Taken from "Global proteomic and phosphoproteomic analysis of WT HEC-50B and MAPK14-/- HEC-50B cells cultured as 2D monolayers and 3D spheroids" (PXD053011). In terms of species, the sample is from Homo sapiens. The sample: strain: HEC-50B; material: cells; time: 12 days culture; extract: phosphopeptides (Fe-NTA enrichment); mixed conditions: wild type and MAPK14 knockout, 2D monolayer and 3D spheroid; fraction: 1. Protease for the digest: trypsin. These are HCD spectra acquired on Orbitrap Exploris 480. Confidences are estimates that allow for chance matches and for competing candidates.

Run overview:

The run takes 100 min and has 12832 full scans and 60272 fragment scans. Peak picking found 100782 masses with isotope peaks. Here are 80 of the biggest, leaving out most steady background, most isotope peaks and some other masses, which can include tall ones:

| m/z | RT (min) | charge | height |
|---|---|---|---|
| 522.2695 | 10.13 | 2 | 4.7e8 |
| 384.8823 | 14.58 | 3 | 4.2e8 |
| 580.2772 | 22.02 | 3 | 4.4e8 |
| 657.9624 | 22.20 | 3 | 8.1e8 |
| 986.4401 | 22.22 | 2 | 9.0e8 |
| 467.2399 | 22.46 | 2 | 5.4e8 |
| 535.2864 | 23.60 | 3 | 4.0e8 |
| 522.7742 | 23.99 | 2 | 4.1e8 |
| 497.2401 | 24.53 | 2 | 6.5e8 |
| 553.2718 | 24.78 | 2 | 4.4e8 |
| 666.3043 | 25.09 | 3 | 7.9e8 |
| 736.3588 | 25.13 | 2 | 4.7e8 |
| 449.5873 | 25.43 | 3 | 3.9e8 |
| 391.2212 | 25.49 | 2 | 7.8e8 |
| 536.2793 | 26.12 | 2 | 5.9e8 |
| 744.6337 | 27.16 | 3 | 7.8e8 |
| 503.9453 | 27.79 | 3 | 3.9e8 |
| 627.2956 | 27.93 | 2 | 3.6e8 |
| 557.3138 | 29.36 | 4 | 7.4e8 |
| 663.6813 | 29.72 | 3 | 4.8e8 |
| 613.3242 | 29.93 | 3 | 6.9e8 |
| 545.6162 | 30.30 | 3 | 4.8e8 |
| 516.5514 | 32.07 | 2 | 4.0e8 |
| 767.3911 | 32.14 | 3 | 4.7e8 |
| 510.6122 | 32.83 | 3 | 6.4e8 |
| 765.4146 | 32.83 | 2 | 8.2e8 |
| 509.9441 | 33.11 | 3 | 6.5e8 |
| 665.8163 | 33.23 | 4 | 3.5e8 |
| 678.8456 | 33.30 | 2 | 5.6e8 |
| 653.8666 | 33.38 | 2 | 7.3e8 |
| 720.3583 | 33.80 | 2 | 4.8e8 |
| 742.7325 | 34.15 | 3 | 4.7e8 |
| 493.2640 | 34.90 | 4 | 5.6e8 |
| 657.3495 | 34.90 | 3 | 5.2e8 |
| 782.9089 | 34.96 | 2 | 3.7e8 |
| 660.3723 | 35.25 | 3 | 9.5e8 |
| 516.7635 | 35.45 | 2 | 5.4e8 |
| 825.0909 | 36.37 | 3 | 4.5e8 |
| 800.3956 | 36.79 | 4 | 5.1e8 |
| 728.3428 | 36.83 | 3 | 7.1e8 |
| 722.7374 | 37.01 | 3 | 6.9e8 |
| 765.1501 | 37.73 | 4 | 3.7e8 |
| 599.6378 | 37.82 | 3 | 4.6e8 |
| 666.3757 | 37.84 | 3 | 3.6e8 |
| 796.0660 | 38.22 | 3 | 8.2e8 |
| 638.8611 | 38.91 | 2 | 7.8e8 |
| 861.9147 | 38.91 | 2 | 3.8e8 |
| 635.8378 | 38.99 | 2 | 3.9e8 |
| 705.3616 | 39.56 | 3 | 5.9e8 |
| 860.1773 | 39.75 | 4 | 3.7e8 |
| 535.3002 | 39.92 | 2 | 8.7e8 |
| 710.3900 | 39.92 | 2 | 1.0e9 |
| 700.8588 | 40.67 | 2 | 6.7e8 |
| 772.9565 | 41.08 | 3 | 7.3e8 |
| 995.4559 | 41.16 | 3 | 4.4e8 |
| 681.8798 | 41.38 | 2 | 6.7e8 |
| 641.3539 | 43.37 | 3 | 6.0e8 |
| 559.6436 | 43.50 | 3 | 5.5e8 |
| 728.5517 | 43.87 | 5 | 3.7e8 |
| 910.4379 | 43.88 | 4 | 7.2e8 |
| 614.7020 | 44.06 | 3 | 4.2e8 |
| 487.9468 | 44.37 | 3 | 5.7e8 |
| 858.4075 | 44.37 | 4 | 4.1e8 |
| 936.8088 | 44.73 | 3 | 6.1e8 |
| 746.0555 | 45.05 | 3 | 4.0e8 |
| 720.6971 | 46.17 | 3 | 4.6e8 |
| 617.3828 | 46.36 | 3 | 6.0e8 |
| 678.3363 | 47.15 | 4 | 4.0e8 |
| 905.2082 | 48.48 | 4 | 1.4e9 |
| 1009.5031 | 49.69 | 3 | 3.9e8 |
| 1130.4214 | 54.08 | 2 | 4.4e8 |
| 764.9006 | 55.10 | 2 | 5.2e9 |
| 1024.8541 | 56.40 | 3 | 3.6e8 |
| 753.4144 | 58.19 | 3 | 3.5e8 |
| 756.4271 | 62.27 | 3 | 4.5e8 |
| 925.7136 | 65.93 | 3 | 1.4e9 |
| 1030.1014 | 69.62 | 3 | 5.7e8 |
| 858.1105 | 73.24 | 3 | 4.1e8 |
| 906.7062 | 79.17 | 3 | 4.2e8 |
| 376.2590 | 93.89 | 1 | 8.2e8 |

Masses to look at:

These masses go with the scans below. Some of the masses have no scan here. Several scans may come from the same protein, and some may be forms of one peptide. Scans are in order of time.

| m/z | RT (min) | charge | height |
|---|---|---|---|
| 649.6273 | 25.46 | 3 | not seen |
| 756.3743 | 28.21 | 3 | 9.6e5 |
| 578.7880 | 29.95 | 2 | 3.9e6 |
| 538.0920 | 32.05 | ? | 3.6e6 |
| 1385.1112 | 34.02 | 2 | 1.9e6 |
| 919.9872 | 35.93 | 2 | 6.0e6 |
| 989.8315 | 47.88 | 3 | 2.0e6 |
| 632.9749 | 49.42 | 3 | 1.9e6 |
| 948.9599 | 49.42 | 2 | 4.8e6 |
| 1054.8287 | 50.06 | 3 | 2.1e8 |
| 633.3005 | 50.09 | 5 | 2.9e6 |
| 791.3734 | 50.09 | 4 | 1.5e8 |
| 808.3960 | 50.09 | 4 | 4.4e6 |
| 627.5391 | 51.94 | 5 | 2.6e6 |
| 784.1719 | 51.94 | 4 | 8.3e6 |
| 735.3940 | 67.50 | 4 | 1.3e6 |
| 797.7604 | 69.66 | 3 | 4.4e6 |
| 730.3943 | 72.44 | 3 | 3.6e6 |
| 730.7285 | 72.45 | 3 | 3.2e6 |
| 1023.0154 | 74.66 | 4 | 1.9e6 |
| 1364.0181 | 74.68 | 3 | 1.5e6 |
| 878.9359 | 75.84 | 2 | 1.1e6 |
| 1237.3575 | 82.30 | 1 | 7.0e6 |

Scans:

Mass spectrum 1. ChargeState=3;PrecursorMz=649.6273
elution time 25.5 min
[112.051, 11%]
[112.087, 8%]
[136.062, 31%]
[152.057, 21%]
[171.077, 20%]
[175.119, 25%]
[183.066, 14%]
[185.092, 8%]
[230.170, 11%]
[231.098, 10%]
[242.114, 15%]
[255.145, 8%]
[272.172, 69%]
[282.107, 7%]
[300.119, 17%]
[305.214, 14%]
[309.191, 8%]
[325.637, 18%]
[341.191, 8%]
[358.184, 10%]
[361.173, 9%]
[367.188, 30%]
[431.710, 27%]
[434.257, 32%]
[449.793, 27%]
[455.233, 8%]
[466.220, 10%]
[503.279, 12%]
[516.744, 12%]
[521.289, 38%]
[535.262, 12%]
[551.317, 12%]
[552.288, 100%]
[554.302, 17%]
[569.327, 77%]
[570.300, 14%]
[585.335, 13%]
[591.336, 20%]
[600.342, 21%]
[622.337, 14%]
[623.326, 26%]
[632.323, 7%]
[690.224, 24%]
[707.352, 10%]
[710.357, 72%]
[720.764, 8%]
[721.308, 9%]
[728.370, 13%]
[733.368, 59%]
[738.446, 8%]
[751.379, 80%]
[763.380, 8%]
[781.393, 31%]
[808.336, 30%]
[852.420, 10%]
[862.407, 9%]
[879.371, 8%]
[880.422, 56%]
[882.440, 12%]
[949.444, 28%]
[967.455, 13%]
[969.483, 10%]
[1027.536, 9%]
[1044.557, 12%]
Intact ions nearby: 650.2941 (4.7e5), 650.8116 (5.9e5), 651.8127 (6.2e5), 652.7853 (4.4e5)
Assignments:
ion	m/z
y5-H3PO4	552.288
b4	751.379
y7-H3PO4	710.357
y2	272.172
b4-H2O	733.368
b5	880.422
b2	521.289
b1	434.257
y8-H3PO4	781.393
y7	808.336
b6-H2O	949.444
y6-H3PO4	623.326
y1	175.119
y5++	325.637
cleaved tag	305.214
a3	622.337
b6	967.455
b2-H2O	503.279
y9-H3PO4	882.440
y10-H3PO4	969.483
int. ET	231.098
b5-H2O	862.407
y6	721.308
y4-H3PO4	455.233
y8	879.371
y3-H3PO4	341.191
y2-NH3	255.145
imm(R-NH3)	112.087
b3-H2O	632.323
Candidate: [+304.2071]-ESETESTASAPNS[+79.9663]PR (confidence 99%)

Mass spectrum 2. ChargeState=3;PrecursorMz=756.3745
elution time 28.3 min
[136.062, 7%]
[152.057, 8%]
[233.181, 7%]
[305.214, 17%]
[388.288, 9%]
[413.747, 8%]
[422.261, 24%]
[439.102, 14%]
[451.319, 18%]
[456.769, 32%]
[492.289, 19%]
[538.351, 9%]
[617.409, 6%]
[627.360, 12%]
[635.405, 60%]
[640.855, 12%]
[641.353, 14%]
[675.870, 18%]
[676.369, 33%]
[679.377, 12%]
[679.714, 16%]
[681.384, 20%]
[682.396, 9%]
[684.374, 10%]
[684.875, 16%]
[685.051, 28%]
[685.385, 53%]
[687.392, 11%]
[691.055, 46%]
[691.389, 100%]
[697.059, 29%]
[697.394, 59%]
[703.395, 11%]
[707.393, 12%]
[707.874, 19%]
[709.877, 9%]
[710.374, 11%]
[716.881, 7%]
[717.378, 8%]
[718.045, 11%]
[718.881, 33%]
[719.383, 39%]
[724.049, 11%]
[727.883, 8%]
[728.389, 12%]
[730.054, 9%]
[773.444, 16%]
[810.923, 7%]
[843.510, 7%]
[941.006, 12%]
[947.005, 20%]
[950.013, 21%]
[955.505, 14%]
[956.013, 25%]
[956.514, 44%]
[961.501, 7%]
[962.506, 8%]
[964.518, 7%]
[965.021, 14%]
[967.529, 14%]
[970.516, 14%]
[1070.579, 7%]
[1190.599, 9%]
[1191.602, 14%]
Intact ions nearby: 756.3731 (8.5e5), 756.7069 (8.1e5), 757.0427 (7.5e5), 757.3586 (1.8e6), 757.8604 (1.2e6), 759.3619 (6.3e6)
Assignments:
ion	m/z
y3	635.405
b5-H3PO4++	456.769
b4++	422.261
b6-H3PO4++	492.289
y1	451.319
cleaved tag	305.214
b10-H3PO4++ isotope	684.875
b9-H3PO4++ isotope	641.353
b9-H3PO4++	640.855
b10-H3PO4++	684.374
y2	538.351
b4-NH3++	413.747
b4	843.510
b2	617.409
Candidate: [+304.2071]-RRPES[+79.9663]APAESS[+79.9663]PSK[+304.2071] (confidence 95%)

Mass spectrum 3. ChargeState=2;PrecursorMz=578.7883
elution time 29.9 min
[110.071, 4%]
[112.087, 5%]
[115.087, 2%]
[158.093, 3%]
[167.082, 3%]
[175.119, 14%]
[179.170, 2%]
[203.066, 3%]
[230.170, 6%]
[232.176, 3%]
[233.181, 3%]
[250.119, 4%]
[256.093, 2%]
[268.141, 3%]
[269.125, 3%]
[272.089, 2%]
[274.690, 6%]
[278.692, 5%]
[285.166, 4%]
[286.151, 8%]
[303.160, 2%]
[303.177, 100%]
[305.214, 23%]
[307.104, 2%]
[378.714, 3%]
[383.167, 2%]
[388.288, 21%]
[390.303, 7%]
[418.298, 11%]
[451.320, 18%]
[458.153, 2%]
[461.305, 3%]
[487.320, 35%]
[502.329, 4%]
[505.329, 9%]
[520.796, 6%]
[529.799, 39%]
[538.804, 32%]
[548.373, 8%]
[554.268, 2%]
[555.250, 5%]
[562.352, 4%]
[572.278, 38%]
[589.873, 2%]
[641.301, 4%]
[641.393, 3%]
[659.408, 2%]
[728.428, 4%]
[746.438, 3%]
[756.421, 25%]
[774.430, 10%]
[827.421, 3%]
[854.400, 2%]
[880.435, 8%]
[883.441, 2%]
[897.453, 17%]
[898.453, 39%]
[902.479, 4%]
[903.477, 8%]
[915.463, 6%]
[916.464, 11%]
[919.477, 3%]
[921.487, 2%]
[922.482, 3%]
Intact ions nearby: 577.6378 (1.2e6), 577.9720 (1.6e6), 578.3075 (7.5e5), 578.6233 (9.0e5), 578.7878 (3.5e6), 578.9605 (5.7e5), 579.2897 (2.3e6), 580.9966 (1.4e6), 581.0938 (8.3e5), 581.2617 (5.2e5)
Assignments:
ion	m/z
y2	303.177
precursor-H3PO4++	529.799
y5	572.278
b2-H3PO4	487.320
b5-H3PO4	756.421
cleaved tag	305.214
y1	175.119
b1	418.298
y2-NH3	286.151
a1	390.303
y5-NH3	555.250
imm(R-NH3)	112.087
y2-H2O	285.166
y6-H3PO4	641.301
b4-H3PO4	641.393
y1-NH3	158.093
b5	854.400
y5-H2O	554.268
Candidate: [+304.2071]-IS[+79.9663]PGDQR (confidence 99%)

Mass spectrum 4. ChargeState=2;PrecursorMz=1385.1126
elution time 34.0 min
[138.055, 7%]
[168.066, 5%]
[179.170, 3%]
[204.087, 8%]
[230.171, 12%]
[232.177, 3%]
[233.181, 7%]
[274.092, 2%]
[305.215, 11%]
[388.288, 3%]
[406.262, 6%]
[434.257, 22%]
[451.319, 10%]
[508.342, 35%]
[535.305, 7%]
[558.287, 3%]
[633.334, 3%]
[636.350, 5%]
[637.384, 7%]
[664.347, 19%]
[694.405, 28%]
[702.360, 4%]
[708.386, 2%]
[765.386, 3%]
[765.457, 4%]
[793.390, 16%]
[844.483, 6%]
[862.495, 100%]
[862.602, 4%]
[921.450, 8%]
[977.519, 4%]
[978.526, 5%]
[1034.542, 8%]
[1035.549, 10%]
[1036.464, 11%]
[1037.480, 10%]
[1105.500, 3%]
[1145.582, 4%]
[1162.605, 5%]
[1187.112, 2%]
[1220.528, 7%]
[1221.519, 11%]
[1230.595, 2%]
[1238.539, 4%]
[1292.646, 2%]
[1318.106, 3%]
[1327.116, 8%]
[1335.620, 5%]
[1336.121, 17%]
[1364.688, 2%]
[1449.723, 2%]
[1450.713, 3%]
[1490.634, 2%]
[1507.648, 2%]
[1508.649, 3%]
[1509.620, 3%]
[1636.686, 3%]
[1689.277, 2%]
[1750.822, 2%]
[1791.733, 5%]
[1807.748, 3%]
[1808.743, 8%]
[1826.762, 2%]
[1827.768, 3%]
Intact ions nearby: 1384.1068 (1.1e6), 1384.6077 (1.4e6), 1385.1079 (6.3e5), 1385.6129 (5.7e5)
Assignments:
ion	m/z
y6	862.495
y2	508.342
y4	694.405
b1	434.257
b3	664.347
b4	793.390
cleaved tag	305.215
y1	451.319
y8 isotope	1035.549
b14-H3PO4 isotope	1808.743
b5	921.450
y8	1034.542
b2	535.305
b8-H2O	1220.528
y3	637.384
y6-H2O	844.483
a1	406.262
a3	636.350
y9	1162.605
y7 isotope	978.526
b8	1238.539
y9-NH3	1145.582
y7	977.519
b11-H3PO4 isotope	1508.649
b7-H2O	1105.500
b14-H3PO4	1807.748
b11-H3PO4	1507.648
Candidate: [+304.2071]-ETEEQDSDS[+79.9663]AEQGDPAGEGK[+304.2071] as its M+2 isotope (confidence 60%); alternatively [+304.2071]-ETEEQDS[+79.9663]DSAEQGDPAGEGK[+304.2071] as its M+2 isotope (confidence 40%)
These differ only in where the modification sits.

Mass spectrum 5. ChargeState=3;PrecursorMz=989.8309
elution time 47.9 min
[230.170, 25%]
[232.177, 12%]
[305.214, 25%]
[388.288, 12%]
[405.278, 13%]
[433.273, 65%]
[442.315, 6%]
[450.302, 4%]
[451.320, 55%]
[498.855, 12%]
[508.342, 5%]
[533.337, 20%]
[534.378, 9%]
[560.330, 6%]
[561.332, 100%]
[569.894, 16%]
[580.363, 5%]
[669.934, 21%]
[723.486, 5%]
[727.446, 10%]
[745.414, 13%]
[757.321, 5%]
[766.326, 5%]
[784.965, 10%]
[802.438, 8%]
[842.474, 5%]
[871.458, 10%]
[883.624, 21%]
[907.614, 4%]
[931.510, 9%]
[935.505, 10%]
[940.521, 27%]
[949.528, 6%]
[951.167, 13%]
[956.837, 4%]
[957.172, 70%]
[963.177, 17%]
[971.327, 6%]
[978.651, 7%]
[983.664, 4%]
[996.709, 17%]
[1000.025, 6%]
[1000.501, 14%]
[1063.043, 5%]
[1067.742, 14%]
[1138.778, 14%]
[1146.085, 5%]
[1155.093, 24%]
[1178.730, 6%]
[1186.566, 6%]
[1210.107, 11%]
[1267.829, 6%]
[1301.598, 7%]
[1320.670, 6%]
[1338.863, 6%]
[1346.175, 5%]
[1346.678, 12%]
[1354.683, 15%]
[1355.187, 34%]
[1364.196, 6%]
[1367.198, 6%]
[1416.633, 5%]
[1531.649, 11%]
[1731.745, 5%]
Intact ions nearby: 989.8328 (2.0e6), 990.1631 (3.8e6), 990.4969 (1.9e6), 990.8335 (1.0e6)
Assignments:
ion	m/z
b2	561.332
precursor-H3PO4+++	957.172
b1	433.273
y1	451.320
cleaved tag	305.214
y17-H3PO4++	1155.093
y7++	669.934
y2	883.624
a2	533.337
y3	996.709
y5++	569.894
b7-H3PO4	1000.501
y4	1067.742
y5	1138.778
b4	745.414
a1	405.278
y3++	498.855
b12-H3PO4	1531.649
b18-H3PO4++	1210.107
y9++	784.965
y12++	935.505
b6-H3PO4	871.458
y8++	727.446
y4++	534.378
b5	802.438
b10-H3PO4	1301.598
y7	1338.863
y2++	442.315
b9-H3PO4	1186.566
y6	1267.829
y13++	1000.025
y10++	842.474
b14-H3PO4	1731.745
y15-H3PO4++	1063.043
b11-H3PO4	1416.633
Candidate: [+304.2071]-QQPSGS[+79.9663]EGEDDDAEAALK[+304.2071]K[+304.2071] (confidence 99%)

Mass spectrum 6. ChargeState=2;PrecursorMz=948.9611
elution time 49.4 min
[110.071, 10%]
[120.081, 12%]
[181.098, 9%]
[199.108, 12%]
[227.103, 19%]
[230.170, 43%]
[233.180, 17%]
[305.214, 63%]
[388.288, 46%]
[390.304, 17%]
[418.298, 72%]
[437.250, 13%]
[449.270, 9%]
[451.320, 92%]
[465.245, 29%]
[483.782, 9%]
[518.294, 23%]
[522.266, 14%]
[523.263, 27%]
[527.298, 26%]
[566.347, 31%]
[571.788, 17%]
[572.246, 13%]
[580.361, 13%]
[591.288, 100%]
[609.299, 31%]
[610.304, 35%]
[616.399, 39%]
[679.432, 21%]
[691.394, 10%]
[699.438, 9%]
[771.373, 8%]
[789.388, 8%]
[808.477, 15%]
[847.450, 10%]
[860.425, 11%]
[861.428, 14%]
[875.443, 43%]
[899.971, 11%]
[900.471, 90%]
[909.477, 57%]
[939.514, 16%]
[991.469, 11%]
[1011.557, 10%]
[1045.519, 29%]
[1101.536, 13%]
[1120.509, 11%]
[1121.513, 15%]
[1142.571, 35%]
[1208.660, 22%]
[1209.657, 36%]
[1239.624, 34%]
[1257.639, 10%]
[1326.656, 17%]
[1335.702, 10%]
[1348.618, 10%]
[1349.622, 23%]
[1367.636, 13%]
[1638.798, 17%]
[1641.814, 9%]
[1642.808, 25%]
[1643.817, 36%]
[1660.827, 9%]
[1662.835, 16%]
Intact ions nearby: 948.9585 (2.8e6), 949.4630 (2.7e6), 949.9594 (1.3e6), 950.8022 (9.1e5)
Assignments:
ion	m/z
b3-H3PO4	591.288
y1	451.320
cleaved tag	305.214
y2	566.347
b1	465.245
y8	1208.660
y3	679.432
y5	939.514
b8-H3PO4 isotope	1121.513
y4	808.477
b2	522.266
a1	437.250
precursor-H3PO4++	899.971
b8-H3PO4	1120.509
b7-H3PO4	991.469
b6-H3PO4	860.425
b10-H3PO4	1348.618
b5-H3PO4	789.388
Candidate: [+304.2071]-C[+57.0215]GS[+79.9663]PTAMEIDK[+304.2071] (confidence 90%); alternatively [+304.2071]-C[+57.0215]GSPT[+79.9663]AMEIDK[+304.2071] (confidence 10%)
These differ only in where the modification sits.

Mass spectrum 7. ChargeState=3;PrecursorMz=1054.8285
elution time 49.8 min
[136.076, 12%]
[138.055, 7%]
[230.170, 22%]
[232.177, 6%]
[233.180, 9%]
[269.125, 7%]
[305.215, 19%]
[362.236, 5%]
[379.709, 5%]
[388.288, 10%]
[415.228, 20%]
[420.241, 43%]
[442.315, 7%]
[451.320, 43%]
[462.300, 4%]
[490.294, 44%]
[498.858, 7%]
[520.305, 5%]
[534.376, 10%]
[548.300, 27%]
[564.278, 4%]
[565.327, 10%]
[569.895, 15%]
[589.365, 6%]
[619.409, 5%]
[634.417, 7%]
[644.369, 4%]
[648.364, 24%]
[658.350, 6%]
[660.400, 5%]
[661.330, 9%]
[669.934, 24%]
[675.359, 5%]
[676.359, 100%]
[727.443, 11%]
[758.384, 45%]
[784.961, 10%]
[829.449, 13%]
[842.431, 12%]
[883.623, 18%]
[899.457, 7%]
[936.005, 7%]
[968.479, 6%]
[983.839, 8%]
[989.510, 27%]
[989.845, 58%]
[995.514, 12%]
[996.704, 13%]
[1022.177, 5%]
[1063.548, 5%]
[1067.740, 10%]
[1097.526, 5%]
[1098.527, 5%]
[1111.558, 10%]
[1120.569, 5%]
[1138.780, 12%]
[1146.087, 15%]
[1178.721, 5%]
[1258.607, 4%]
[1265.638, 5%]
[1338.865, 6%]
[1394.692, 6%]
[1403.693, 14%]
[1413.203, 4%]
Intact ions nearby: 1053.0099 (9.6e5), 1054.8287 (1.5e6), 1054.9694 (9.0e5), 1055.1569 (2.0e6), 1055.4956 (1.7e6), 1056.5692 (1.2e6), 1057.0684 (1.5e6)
Against scan 5, this peptide measures about 194.99 Da heavier. Recurring here: that scan's y4, y4++, y5, y5++, y7, y7++, y8++ and y9++.
Assignments:
ion	m/z
b3	676.359
b1	420.241
y1	451.320
b2	548.300
a3	648.364
y7++	669.934
cleaved tag	305.215
y2	883.623
y5++	569.895
y3	996.704
y5	1138.780
b5-H3PO4	842.431
y8++	727.443
y4	1067.740
y4++	534.376
y9++	784.961
y3++	498.858
y2++	442.315
y6++	634.417
b6-H3PO4	899.457
y7	1338.865
b3-H2O	658.350
a2	520.305
precursor-H3PO4+++	1022.177
Candidate: [+304.2071]-DQQPS[+79.9663]GS[+79.9663]EGEDDDAEAALK[+304.2071]K[+304.2071] (confidence 99%)

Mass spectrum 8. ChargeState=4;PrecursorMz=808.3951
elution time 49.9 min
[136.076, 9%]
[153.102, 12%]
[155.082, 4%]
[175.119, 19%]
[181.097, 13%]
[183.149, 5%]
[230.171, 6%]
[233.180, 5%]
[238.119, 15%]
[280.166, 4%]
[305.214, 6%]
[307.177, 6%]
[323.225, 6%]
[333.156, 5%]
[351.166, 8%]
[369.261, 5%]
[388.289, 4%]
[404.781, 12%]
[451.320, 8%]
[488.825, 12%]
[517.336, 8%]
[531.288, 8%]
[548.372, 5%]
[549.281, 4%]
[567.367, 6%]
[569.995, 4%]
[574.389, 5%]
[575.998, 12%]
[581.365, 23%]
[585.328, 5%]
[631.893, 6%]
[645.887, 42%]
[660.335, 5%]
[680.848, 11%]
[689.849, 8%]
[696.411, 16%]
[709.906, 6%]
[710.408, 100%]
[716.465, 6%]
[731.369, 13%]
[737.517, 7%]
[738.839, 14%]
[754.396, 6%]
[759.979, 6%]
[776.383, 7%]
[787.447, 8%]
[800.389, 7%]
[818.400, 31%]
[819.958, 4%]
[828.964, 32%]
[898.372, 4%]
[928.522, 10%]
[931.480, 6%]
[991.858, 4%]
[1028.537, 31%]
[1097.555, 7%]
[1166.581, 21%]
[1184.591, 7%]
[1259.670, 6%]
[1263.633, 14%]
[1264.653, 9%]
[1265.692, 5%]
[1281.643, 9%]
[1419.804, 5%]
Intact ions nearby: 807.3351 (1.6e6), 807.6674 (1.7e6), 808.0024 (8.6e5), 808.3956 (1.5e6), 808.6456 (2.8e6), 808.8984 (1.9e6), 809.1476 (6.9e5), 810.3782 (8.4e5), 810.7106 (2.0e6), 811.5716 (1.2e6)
Assignments:
ion	m/z
b8++	710.408
b7++	645.887
b11-H3PO4++	828.964
y9	1028.537
y7	818.400
b6++	581.365
y1	175.119
y13++	738.839
y6	731.369
b4++	488.825
b2++	404.781
y12-H3PO4	1281.643
b10++	787.447
y13-H3PO4++	689.849
b5++	517.336
y4	531.288
y10-H3PO4	1097.555
y11-H3PO4	1184.591
y7-H2O	800.389
b1	737.517
cleaved tag	305.214
y8	931.480
b8	1419.804
y5	660.335
b1++	369.261
int. PG	155.082
y10-H3PO4++	549.281
Candidate: [+304.2071]-K[+304.2071]APAGQEEPGT[+79.9663]PPSS[+79.9663]PLSAEQLDR (confidence 98%)

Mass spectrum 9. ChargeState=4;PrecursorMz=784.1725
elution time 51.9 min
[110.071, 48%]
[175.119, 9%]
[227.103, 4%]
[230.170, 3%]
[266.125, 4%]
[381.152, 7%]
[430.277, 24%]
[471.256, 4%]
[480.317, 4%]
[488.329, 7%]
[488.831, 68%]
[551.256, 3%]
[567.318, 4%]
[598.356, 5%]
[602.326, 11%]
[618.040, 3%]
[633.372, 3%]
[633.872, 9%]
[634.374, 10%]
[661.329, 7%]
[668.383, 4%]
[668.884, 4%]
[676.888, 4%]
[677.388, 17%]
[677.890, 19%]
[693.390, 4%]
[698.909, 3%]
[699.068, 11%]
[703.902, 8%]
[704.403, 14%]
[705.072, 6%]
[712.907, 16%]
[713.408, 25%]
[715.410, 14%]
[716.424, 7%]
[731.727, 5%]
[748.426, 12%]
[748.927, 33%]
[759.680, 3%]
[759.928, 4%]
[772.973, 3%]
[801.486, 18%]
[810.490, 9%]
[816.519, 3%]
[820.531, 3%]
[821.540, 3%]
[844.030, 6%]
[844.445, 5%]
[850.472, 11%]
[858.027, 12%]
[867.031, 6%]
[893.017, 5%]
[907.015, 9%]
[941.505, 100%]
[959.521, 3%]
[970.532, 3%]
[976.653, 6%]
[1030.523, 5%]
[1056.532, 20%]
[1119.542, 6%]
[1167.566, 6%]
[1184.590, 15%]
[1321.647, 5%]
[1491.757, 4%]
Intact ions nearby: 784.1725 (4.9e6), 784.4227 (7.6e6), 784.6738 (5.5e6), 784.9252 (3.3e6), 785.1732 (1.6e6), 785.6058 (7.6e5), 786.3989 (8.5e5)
Assignments:
ion	m/z
y9	941.505
b3-H3PO4++	488.831
imm(H)	110.071
y4	430.277
y10	1056.532
b10-H3PO4++	801.486
y11	1184.590
y7	715.410
b11-H3PO4++	858.027
b10++	850.472
y6	602.326
y1	175.119
b11++	907.015
y12++	661.329
int. HQD	381.152
y11-NH3	1167.566
b3-H3PO4	976.653
y12	1321.647
b14+++	731.727
y8	844.445
y20++	1030.523
b13+++	693.390
int. PE	227.103
precursor-H3PO4++++ isotope	759.928
b10+++	567.318
int. HQ	266.125
y9++	471.256
y14	1491.757
b9-H3PO4++	772.973
precursor-H3PO4++++	759.680
Candidate: [+304.2071]-RK[+304.2071]T[+79.9663]PEASAIGLHQDPELGDAALR (confidence 99%)

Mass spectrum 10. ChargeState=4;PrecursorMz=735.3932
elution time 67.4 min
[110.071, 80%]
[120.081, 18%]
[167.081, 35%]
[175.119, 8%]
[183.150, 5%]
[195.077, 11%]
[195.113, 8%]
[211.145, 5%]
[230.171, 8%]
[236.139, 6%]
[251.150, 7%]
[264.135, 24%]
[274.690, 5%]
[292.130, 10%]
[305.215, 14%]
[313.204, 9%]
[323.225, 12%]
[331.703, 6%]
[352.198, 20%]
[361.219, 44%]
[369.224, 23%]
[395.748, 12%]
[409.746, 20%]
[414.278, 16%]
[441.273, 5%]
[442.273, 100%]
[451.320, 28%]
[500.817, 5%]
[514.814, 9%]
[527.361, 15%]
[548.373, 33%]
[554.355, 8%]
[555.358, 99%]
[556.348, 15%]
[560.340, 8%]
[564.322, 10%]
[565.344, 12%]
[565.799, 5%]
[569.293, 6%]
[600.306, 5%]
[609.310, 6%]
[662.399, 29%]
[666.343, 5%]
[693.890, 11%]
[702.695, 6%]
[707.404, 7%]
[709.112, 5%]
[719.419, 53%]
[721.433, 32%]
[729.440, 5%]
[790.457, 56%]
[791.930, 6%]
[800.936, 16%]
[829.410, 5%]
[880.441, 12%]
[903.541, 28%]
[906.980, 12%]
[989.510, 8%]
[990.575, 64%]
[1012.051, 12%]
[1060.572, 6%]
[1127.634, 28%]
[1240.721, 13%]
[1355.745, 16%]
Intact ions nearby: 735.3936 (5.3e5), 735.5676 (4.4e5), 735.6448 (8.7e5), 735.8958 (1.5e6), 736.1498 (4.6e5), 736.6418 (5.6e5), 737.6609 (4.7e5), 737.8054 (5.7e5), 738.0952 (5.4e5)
Assignments:
ion	m/z
b1	442.273
b2	555.358
imm(H)	110.071
y10	990.575
y8	790.457
y7	719.419
b4-H3PO4++	361.219
b4-H3PO4	721.433
y6	662.399
y9	903.541
y11	1127.634
y3	369.224
b5-H3PO4++	409.746
y3-NH3	352.198
b12-H3PO4++	800.936
a1	414.278
y13	1355.745
a2	527.361
cleaved tag	305.215
y12	1240.721
y19++	1012.051
y5	565.344
y17++	906.980
b10-H3PO4++	693.890
y11++	564.322
b7-H3PO4++	514.814
y1	175.119
int. PP	195.113
int. LH	251.150
y20++	1060.572
int. PLTQE	569.293
y6++	331.703
int. LP	211.145
int. LP-CO	183.150
int. PPLTQE	666.343
Candidate: [+304.2071]-HLPS[+79.9663]PPLTQEVDLHSIAGPPVPPR (confidence 99%)

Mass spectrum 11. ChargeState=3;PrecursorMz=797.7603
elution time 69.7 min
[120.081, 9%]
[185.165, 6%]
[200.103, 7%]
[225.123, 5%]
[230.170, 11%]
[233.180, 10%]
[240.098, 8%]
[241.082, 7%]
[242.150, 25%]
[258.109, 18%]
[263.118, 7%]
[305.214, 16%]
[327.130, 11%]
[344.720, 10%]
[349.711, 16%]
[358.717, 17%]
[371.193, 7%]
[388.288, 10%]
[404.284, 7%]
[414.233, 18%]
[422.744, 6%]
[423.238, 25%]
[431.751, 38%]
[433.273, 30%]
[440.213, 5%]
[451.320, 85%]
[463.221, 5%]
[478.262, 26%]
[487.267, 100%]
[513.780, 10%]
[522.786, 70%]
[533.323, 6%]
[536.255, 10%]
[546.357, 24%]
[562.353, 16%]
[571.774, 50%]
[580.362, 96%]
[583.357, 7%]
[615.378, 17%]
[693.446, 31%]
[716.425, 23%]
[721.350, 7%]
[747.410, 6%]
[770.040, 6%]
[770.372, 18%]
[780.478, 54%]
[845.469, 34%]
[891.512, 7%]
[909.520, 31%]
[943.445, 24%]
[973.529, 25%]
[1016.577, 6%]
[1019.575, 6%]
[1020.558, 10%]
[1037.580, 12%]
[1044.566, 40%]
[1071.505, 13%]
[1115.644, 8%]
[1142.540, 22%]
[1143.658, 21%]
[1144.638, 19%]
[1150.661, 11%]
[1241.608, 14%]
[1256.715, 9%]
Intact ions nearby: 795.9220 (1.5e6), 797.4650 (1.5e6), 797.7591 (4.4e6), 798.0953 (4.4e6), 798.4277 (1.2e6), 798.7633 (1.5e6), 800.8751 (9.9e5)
Assignments:
ion	m/z
y2	580.362
y1	451.320
y4	780.478
b7-H3PO4	1044.566
b5-H3PO4	845.469
y3	693.446
y5	909.520
b1	433.273
b6-H3PO4	973.529
int. LQ	242.150
b5	943.445
b2	546.357
b4-H3PO4	716.425
b7	1142.540
int. EQ	258.109
b3-H3PO4	615.378
y2-H2O	562.353
cleaved tag	305.214
b8	1241.608
b6	1071.505
y6	1037.580
y7	1150.661
y6-NH3	1020.558
b9-H3PO4	1256.715
int. EQ-H2O	240.098
int. QA	200.103
int. LQE	371.193
y5-H2O	891.512
y6-H2O	1019.575
Candidate: [+304.2071]-QLS[+79.9663]TEQAVLQESLEK[+304.2071] (confidence 95%)

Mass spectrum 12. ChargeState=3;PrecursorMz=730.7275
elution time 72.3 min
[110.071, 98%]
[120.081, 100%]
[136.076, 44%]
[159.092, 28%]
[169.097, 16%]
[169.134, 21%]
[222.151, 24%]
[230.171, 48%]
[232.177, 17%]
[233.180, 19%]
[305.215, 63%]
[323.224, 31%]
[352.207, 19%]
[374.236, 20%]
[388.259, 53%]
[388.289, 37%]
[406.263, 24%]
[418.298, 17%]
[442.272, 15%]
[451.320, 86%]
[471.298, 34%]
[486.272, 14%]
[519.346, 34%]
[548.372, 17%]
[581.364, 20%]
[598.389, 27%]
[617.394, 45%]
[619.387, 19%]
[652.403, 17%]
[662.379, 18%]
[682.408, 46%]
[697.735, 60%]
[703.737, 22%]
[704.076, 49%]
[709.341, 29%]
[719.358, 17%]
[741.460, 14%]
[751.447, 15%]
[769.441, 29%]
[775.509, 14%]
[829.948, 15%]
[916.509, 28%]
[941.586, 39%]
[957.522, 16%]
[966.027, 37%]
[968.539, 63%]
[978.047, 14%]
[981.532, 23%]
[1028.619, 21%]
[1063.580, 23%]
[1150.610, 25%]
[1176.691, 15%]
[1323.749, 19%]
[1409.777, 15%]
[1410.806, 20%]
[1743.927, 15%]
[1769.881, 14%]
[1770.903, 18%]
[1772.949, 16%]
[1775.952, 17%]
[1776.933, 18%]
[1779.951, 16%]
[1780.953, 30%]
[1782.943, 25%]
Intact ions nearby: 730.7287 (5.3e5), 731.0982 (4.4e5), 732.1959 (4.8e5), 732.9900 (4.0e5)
Assignments:
ion	m/z
imm(F)	120.081
y1	451.320
cleaved tag	305.215
precursor-H3PO4+++	697.735
y4++	388.259
b3	682.408
imm(Y)	136.076
y6-H3PO4	941.586
b2	519.346
y6-H3PO4++	471.298
b4	769.441
b5	916.509
b7	1150.610
b1	406.263
b6	1063.580
y7-H3PO4	1028.619
y10-H3PO4	1409.777
y4	775.509
Candidate: [+304.2071]-TLYSFFSPS[+79.9663]PARK[+304.2071] as its M+1 isotope (confidence 98%)

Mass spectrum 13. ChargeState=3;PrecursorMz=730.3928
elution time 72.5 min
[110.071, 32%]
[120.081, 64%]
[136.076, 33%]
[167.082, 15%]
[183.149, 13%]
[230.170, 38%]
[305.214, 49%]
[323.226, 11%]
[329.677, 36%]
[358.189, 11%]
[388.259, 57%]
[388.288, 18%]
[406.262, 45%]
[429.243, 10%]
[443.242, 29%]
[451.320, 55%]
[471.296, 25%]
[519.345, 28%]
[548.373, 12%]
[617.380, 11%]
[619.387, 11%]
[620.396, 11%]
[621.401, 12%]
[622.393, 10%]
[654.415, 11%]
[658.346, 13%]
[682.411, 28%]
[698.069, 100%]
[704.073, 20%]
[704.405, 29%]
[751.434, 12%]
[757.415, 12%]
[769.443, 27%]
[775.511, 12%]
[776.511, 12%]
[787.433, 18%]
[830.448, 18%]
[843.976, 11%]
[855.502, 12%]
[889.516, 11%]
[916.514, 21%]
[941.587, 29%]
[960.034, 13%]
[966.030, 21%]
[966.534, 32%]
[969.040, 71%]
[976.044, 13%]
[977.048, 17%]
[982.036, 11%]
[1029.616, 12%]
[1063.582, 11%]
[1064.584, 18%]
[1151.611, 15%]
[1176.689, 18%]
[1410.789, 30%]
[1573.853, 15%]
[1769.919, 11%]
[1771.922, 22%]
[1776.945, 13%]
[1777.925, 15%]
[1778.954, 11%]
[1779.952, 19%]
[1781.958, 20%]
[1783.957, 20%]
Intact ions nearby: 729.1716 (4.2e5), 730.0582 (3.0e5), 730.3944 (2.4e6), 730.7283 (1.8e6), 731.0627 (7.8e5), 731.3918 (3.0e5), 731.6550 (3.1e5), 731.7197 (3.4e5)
Assignments:
ion	m/z
imm(F)	120.081
y4++	388.259
y1	451.320
cleaved tag	305.214
b1	406.262
imm(Y)	136.076
y6-H3PO4	941.587
b2	519.345
b3	682.411
b4	769.443
y6-H3PO4++	471.296
b5	916.514
b4-H2O	751.434
y4	775.511
b6	1063.582
a3	654.415
Candidate: [+304.2071]-TLYSFFSPS[+79.9663]PARK[+304.2071] (confidence 90%)

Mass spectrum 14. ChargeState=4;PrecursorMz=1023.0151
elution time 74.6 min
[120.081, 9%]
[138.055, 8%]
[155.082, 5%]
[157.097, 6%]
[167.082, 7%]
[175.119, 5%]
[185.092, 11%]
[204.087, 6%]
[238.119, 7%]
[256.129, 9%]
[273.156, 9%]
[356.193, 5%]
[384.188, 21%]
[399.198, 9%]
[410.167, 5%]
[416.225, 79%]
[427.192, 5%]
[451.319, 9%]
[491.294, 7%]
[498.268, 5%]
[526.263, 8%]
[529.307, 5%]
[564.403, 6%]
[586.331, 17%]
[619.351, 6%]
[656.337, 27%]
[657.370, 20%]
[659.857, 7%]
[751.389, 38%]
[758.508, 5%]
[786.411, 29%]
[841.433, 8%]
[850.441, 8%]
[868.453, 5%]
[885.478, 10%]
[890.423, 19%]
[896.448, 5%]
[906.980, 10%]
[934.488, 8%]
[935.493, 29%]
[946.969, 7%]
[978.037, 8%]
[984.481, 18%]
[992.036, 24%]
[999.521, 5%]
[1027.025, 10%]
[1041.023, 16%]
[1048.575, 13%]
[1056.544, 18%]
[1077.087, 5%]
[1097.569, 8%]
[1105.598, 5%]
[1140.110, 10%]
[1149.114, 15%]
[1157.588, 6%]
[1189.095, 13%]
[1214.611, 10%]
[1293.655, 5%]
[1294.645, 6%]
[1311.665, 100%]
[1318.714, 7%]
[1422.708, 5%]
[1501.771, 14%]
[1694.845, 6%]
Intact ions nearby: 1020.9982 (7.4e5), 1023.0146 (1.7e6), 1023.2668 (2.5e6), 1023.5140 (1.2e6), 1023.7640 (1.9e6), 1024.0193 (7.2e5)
Assignments:
ion	m/z
y14	1311.665
y4	416.225
b11-H3PO4++	751.389
y8	786.411
b15-H3PO4++	935.493
y14++	656.337
b16-H3PO4++	992.036
int. PSAQ	384.188
y7	657.370
b13-H2O++	890.423
b15++	984.481
y11	1056.544
y6	586.331
b16++	1041.023
b20-H3PO4++	1149.114
b11-H3PO4	1501.771
b17-H3PO4++	1048.575
b20-H2O++	1189.095
int. SP	185.092
y13	1214.611
y9	885.478
b14-H3PO4++	906.980
y4-NH3	399.198
int. PSA	256.129
b13-H3PO4++	850.441
int. PGTGNV	526.263
b5	934.488
b17++	1097.569
int. SP-H2O	167.082
b14-H2O++	946.969
int. PSA-H2O	238.119
b8	1318.714
b8++	659.857
b1	491.294
y14-NH3	1294.645
b2	619.351
int. SP-CO	157.097
y12	1157.588
y18	1694.845
y1	175.119
b18-H3PO4++	1077.087
b19-H3PO4++	1105.598
y9-NH3	868.453
int. PGTGN	427.192
y14-H2O	1293.655
y5	529.307
y10	999.521
int. PG	155.082
y15-NH3	1422.708
Candidate: [+304.2071]-WQLSDRVEGGS[+79.9663]PTLGLLGGSPSAQPGTGNVEAGIPSGR (confidence 99%)

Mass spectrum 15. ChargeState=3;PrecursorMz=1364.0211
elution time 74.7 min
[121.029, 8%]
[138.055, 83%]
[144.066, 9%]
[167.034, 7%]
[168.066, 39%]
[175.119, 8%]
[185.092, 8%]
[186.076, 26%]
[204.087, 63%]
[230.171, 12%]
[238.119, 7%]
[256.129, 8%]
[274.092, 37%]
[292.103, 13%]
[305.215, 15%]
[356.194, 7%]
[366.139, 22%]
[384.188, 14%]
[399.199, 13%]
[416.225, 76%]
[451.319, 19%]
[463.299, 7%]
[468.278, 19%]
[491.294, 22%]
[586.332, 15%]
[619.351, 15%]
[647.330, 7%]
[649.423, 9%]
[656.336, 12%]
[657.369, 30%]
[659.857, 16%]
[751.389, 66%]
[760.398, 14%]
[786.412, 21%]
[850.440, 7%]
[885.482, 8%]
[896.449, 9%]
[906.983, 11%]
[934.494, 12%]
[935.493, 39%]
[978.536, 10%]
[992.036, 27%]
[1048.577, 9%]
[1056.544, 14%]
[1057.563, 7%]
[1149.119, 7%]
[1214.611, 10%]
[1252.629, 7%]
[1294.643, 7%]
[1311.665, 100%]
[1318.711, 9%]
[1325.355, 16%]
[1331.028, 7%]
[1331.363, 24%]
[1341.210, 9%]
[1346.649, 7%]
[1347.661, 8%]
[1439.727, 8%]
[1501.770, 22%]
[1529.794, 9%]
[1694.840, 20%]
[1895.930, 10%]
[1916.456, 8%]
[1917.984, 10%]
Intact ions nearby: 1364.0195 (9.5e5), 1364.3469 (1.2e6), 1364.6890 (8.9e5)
Assignments:
ion	m/z
y14	1311.665
y4	416.225
b11-H3PO4++	751.389
b15-H3PO4++	935.493
y7	657.369
b16-H3PO4++	992.036
precursor-H3PO4+++ isotope	1331.363
b11-H3PO4	1501.770
b1	491.294
y8	786.412
y18	1694.840
b8++	659.857
y6	586.332
b2	619.351
cleaved tag	305.215
int. PSAQ	384.188
y11	1056.544
y4-NH3	399.199
y14++	656.336
b5	934.494
b14-H3PO4++	906.983
y21	1895.930
y13	1214.611
b8	1318.711
b17-H3PO4++	1048.577
y1	175.119
int. PSA	256.129
int. SP	185.092
y15	1439.727
y9	885.482
a1	463.299
y14-NH3	1294.643
y14-H2O++	647.330
b13-H3PO4++	850.440
b20-H3PO4++	1149.119
precursor-H3PO4+++	1331.028
int. PSA-H2O	238.119
Candidate: [+304.2071]-WQLSDRVEGGS[+79.9663]PTLGLLGGSPSAQPGTGNVEAGIPSGR as its M+1 isotope (confidence 98%)

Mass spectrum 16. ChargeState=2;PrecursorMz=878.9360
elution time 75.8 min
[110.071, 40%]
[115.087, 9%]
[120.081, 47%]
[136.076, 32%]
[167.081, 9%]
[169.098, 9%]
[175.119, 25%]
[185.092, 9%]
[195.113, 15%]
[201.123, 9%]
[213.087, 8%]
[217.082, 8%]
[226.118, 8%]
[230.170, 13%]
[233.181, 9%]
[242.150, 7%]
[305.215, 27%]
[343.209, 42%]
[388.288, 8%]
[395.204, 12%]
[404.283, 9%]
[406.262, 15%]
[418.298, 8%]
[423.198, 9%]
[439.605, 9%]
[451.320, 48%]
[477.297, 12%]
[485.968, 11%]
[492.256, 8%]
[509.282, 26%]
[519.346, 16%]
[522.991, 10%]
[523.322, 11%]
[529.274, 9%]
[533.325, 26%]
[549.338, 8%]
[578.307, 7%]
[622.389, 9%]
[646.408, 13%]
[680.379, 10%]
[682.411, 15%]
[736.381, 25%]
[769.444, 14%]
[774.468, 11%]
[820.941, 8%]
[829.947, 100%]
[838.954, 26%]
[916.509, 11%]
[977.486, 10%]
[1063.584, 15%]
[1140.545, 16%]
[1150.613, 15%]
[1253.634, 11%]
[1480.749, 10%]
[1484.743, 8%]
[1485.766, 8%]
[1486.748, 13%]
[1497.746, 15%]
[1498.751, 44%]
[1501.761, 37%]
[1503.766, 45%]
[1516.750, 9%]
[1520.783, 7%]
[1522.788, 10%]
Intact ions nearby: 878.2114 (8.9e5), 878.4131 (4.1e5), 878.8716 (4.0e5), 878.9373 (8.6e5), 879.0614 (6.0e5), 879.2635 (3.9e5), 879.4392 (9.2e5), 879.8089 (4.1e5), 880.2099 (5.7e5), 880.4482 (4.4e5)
Against scan 13, the neutral mass is about 432.30 Da lighter. Recurring here: scan 13's b1, b2, b3, b4, b5 and b6. Shifted by that mass: that scan's y4 to 343.209 (y3 here).
Assignments:
ion	m/z
precursor-H3PO4++	829.947
imm(F)	120.081
y3	343.209
imm(Y)	136.076
cleaved tag	305.215
y5-H3PO4	509.282
y1	175.119
b2	519.346
y10-H3PO4	1140.545
b7	1150.613
b3	682.411
b1	406.262
b6	1063.584
b4	769.444
y11-H3PO4	1253.634
b5	916.509
y9-H3PO4	977.486
Candidate: [+304.2071]-TLYSFFSPS[+79.9663]PAR (confidence 99%)

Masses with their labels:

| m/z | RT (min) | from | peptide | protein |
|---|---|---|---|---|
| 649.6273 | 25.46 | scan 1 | [+304.2071]-ESETESTASAPNS[+79.9663]PR | SOS1 |
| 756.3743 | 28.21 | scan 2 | [+304.2071]-RRPES[+79.9663]APAESS[+79.9663]PSK[+304.2071] | SOS1 |
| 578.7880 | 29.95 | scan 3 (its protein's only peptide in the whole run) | [+304.2071]-IS[+79.9663]PGDQR | NPDC1 (rests on one peptide) |
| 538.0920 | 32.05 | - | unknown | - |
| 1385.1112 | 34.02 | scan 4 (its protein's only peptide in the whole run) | [+304.2071]-ETEEQDSDS[+79.9663]AEQGDPAGEGK[+304.2071] as its M+2 isotope (site uncertain) | TRIM16 (rests on one peptide) |
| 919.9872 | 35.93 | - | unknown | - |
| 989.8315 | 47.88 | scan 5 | [+304.2071]-QQPSGS[+79.9663]EGEDDDAEAALK[+304.2071]K[+304.2071] | THUMPD1 |
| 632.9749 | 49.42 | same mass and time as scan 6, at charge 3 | [+304.2071]-C[+57.0215]GS[+79.9663]PTAMEIDK[+304.2071] (site uncertain) | ITPKB |
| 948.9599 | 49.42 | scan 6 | [+304.2071]-C[+57.0215]GS[+79.9663]PTAMEIDK[+304.2071] (site uncertain) | ITPKB |
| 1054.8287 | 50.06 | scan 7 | [+304.2071]-DQQPS[+79.9663]GS[+79.9663]EGEDDDAEAALK[+304.2071]K[+304.2071] | THUMPD1 |
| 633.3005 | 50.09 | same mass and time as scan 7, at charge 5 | [+304.2071]-DQQPS[+79.9663]GS[+79.9663]EGEDDDAEAALK[+304.2071]K[+304.2071] | THUMPD1 |
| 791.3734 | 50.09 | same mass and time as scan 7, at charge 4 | [+304.2071]-DQQPS[+79.9663]GS[+79.9663]EGEDDDAEAALK[+304.2071]K[+304.2071] | THUMPD1 |
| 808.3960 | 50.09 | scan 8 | [+304.2071]-K[+304.2071]APAGQEEPGT[+79.9663]PPSS[+79.9663]PLSAEQLDR | UNG |
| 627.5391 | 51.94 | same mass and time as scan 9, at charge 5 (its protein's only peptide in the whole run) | [+304.2071]-RK[+304.2071]T[+79.9663]PEASAIGLHQDPELGDAALR | MTMR3 (rests on one peptide) |
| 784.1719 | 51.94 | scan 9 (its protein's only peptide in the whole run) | [+304.2071]-RK[+304.2071]T[+79.9663]PEASAIGLHQDPELGDAALR | MTMR3 (rests on one peptide) |
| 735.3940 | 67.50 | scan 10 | [+304.2071]-HLPS[+79.9663]PPLTQEVDLHSIAGPPVPPR | SOS1 |
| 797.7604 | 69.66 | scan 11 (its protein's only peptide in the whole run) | [+304.2071]-QLS[+79.9663]TEQAVLQESLEK[+304.2071] | MTUS1 (rests on one peptide) |
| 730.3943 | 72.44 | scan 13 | [+304.2071]-TLYSFFSPS[+79.9663]PARK[+304.2071] | UNG |
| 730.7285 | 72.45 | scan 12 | [+304.2071]-TLYSFFSPS[+79.9663]PARK[+304.2071] as its M+1 isotope | UNG |
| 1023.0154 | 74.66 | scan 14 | [+304.2071]-WQLSDRVEGGS[+79.9663]PTLGLLGGSPSAQPGTGNVEAGIPSGR | ITPKB |
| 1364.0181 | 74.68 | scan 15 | [+304.2071]-WQLSDRVEGGS[+79.9663]PTLGLLGGSPSAQPGTGNVEAGIPSGR as its M+1 isotope | ITPKB |
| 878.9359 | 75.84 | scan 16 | [+304.2071]-TLYSFFSPS[+79.9663]PAR | UNG |
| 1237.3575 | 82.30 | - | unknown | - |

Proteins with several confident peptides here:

- Scans 1, 2 and 10: 3 peptides of Son of sevenless homolog 1 (SOS1, Q07889). These scans cover residues 1070-1084, 1157-1170 and 1272-1295 of its 1333 residues.
- Scans 5 and 7: 2 peptides of THUMP domain-containing protein 1 (THUMPD1, Q9NXG2). These scans cover residues 82-101 of its 353 residues.
- Scans 6, 14 and 15: 2 peptides of Inositol-trisphosphate 3-kinase B (ITPKB, P27987). These scans cover residues 267-277 and 437-474 of its 946 residues.
- Scans 8, 12, 13 and 16: 3 peptides of Uracil-DNA glycosylase (UNG, P13051). These scans cover residues 6-18 and 50-73 of its 313 residues.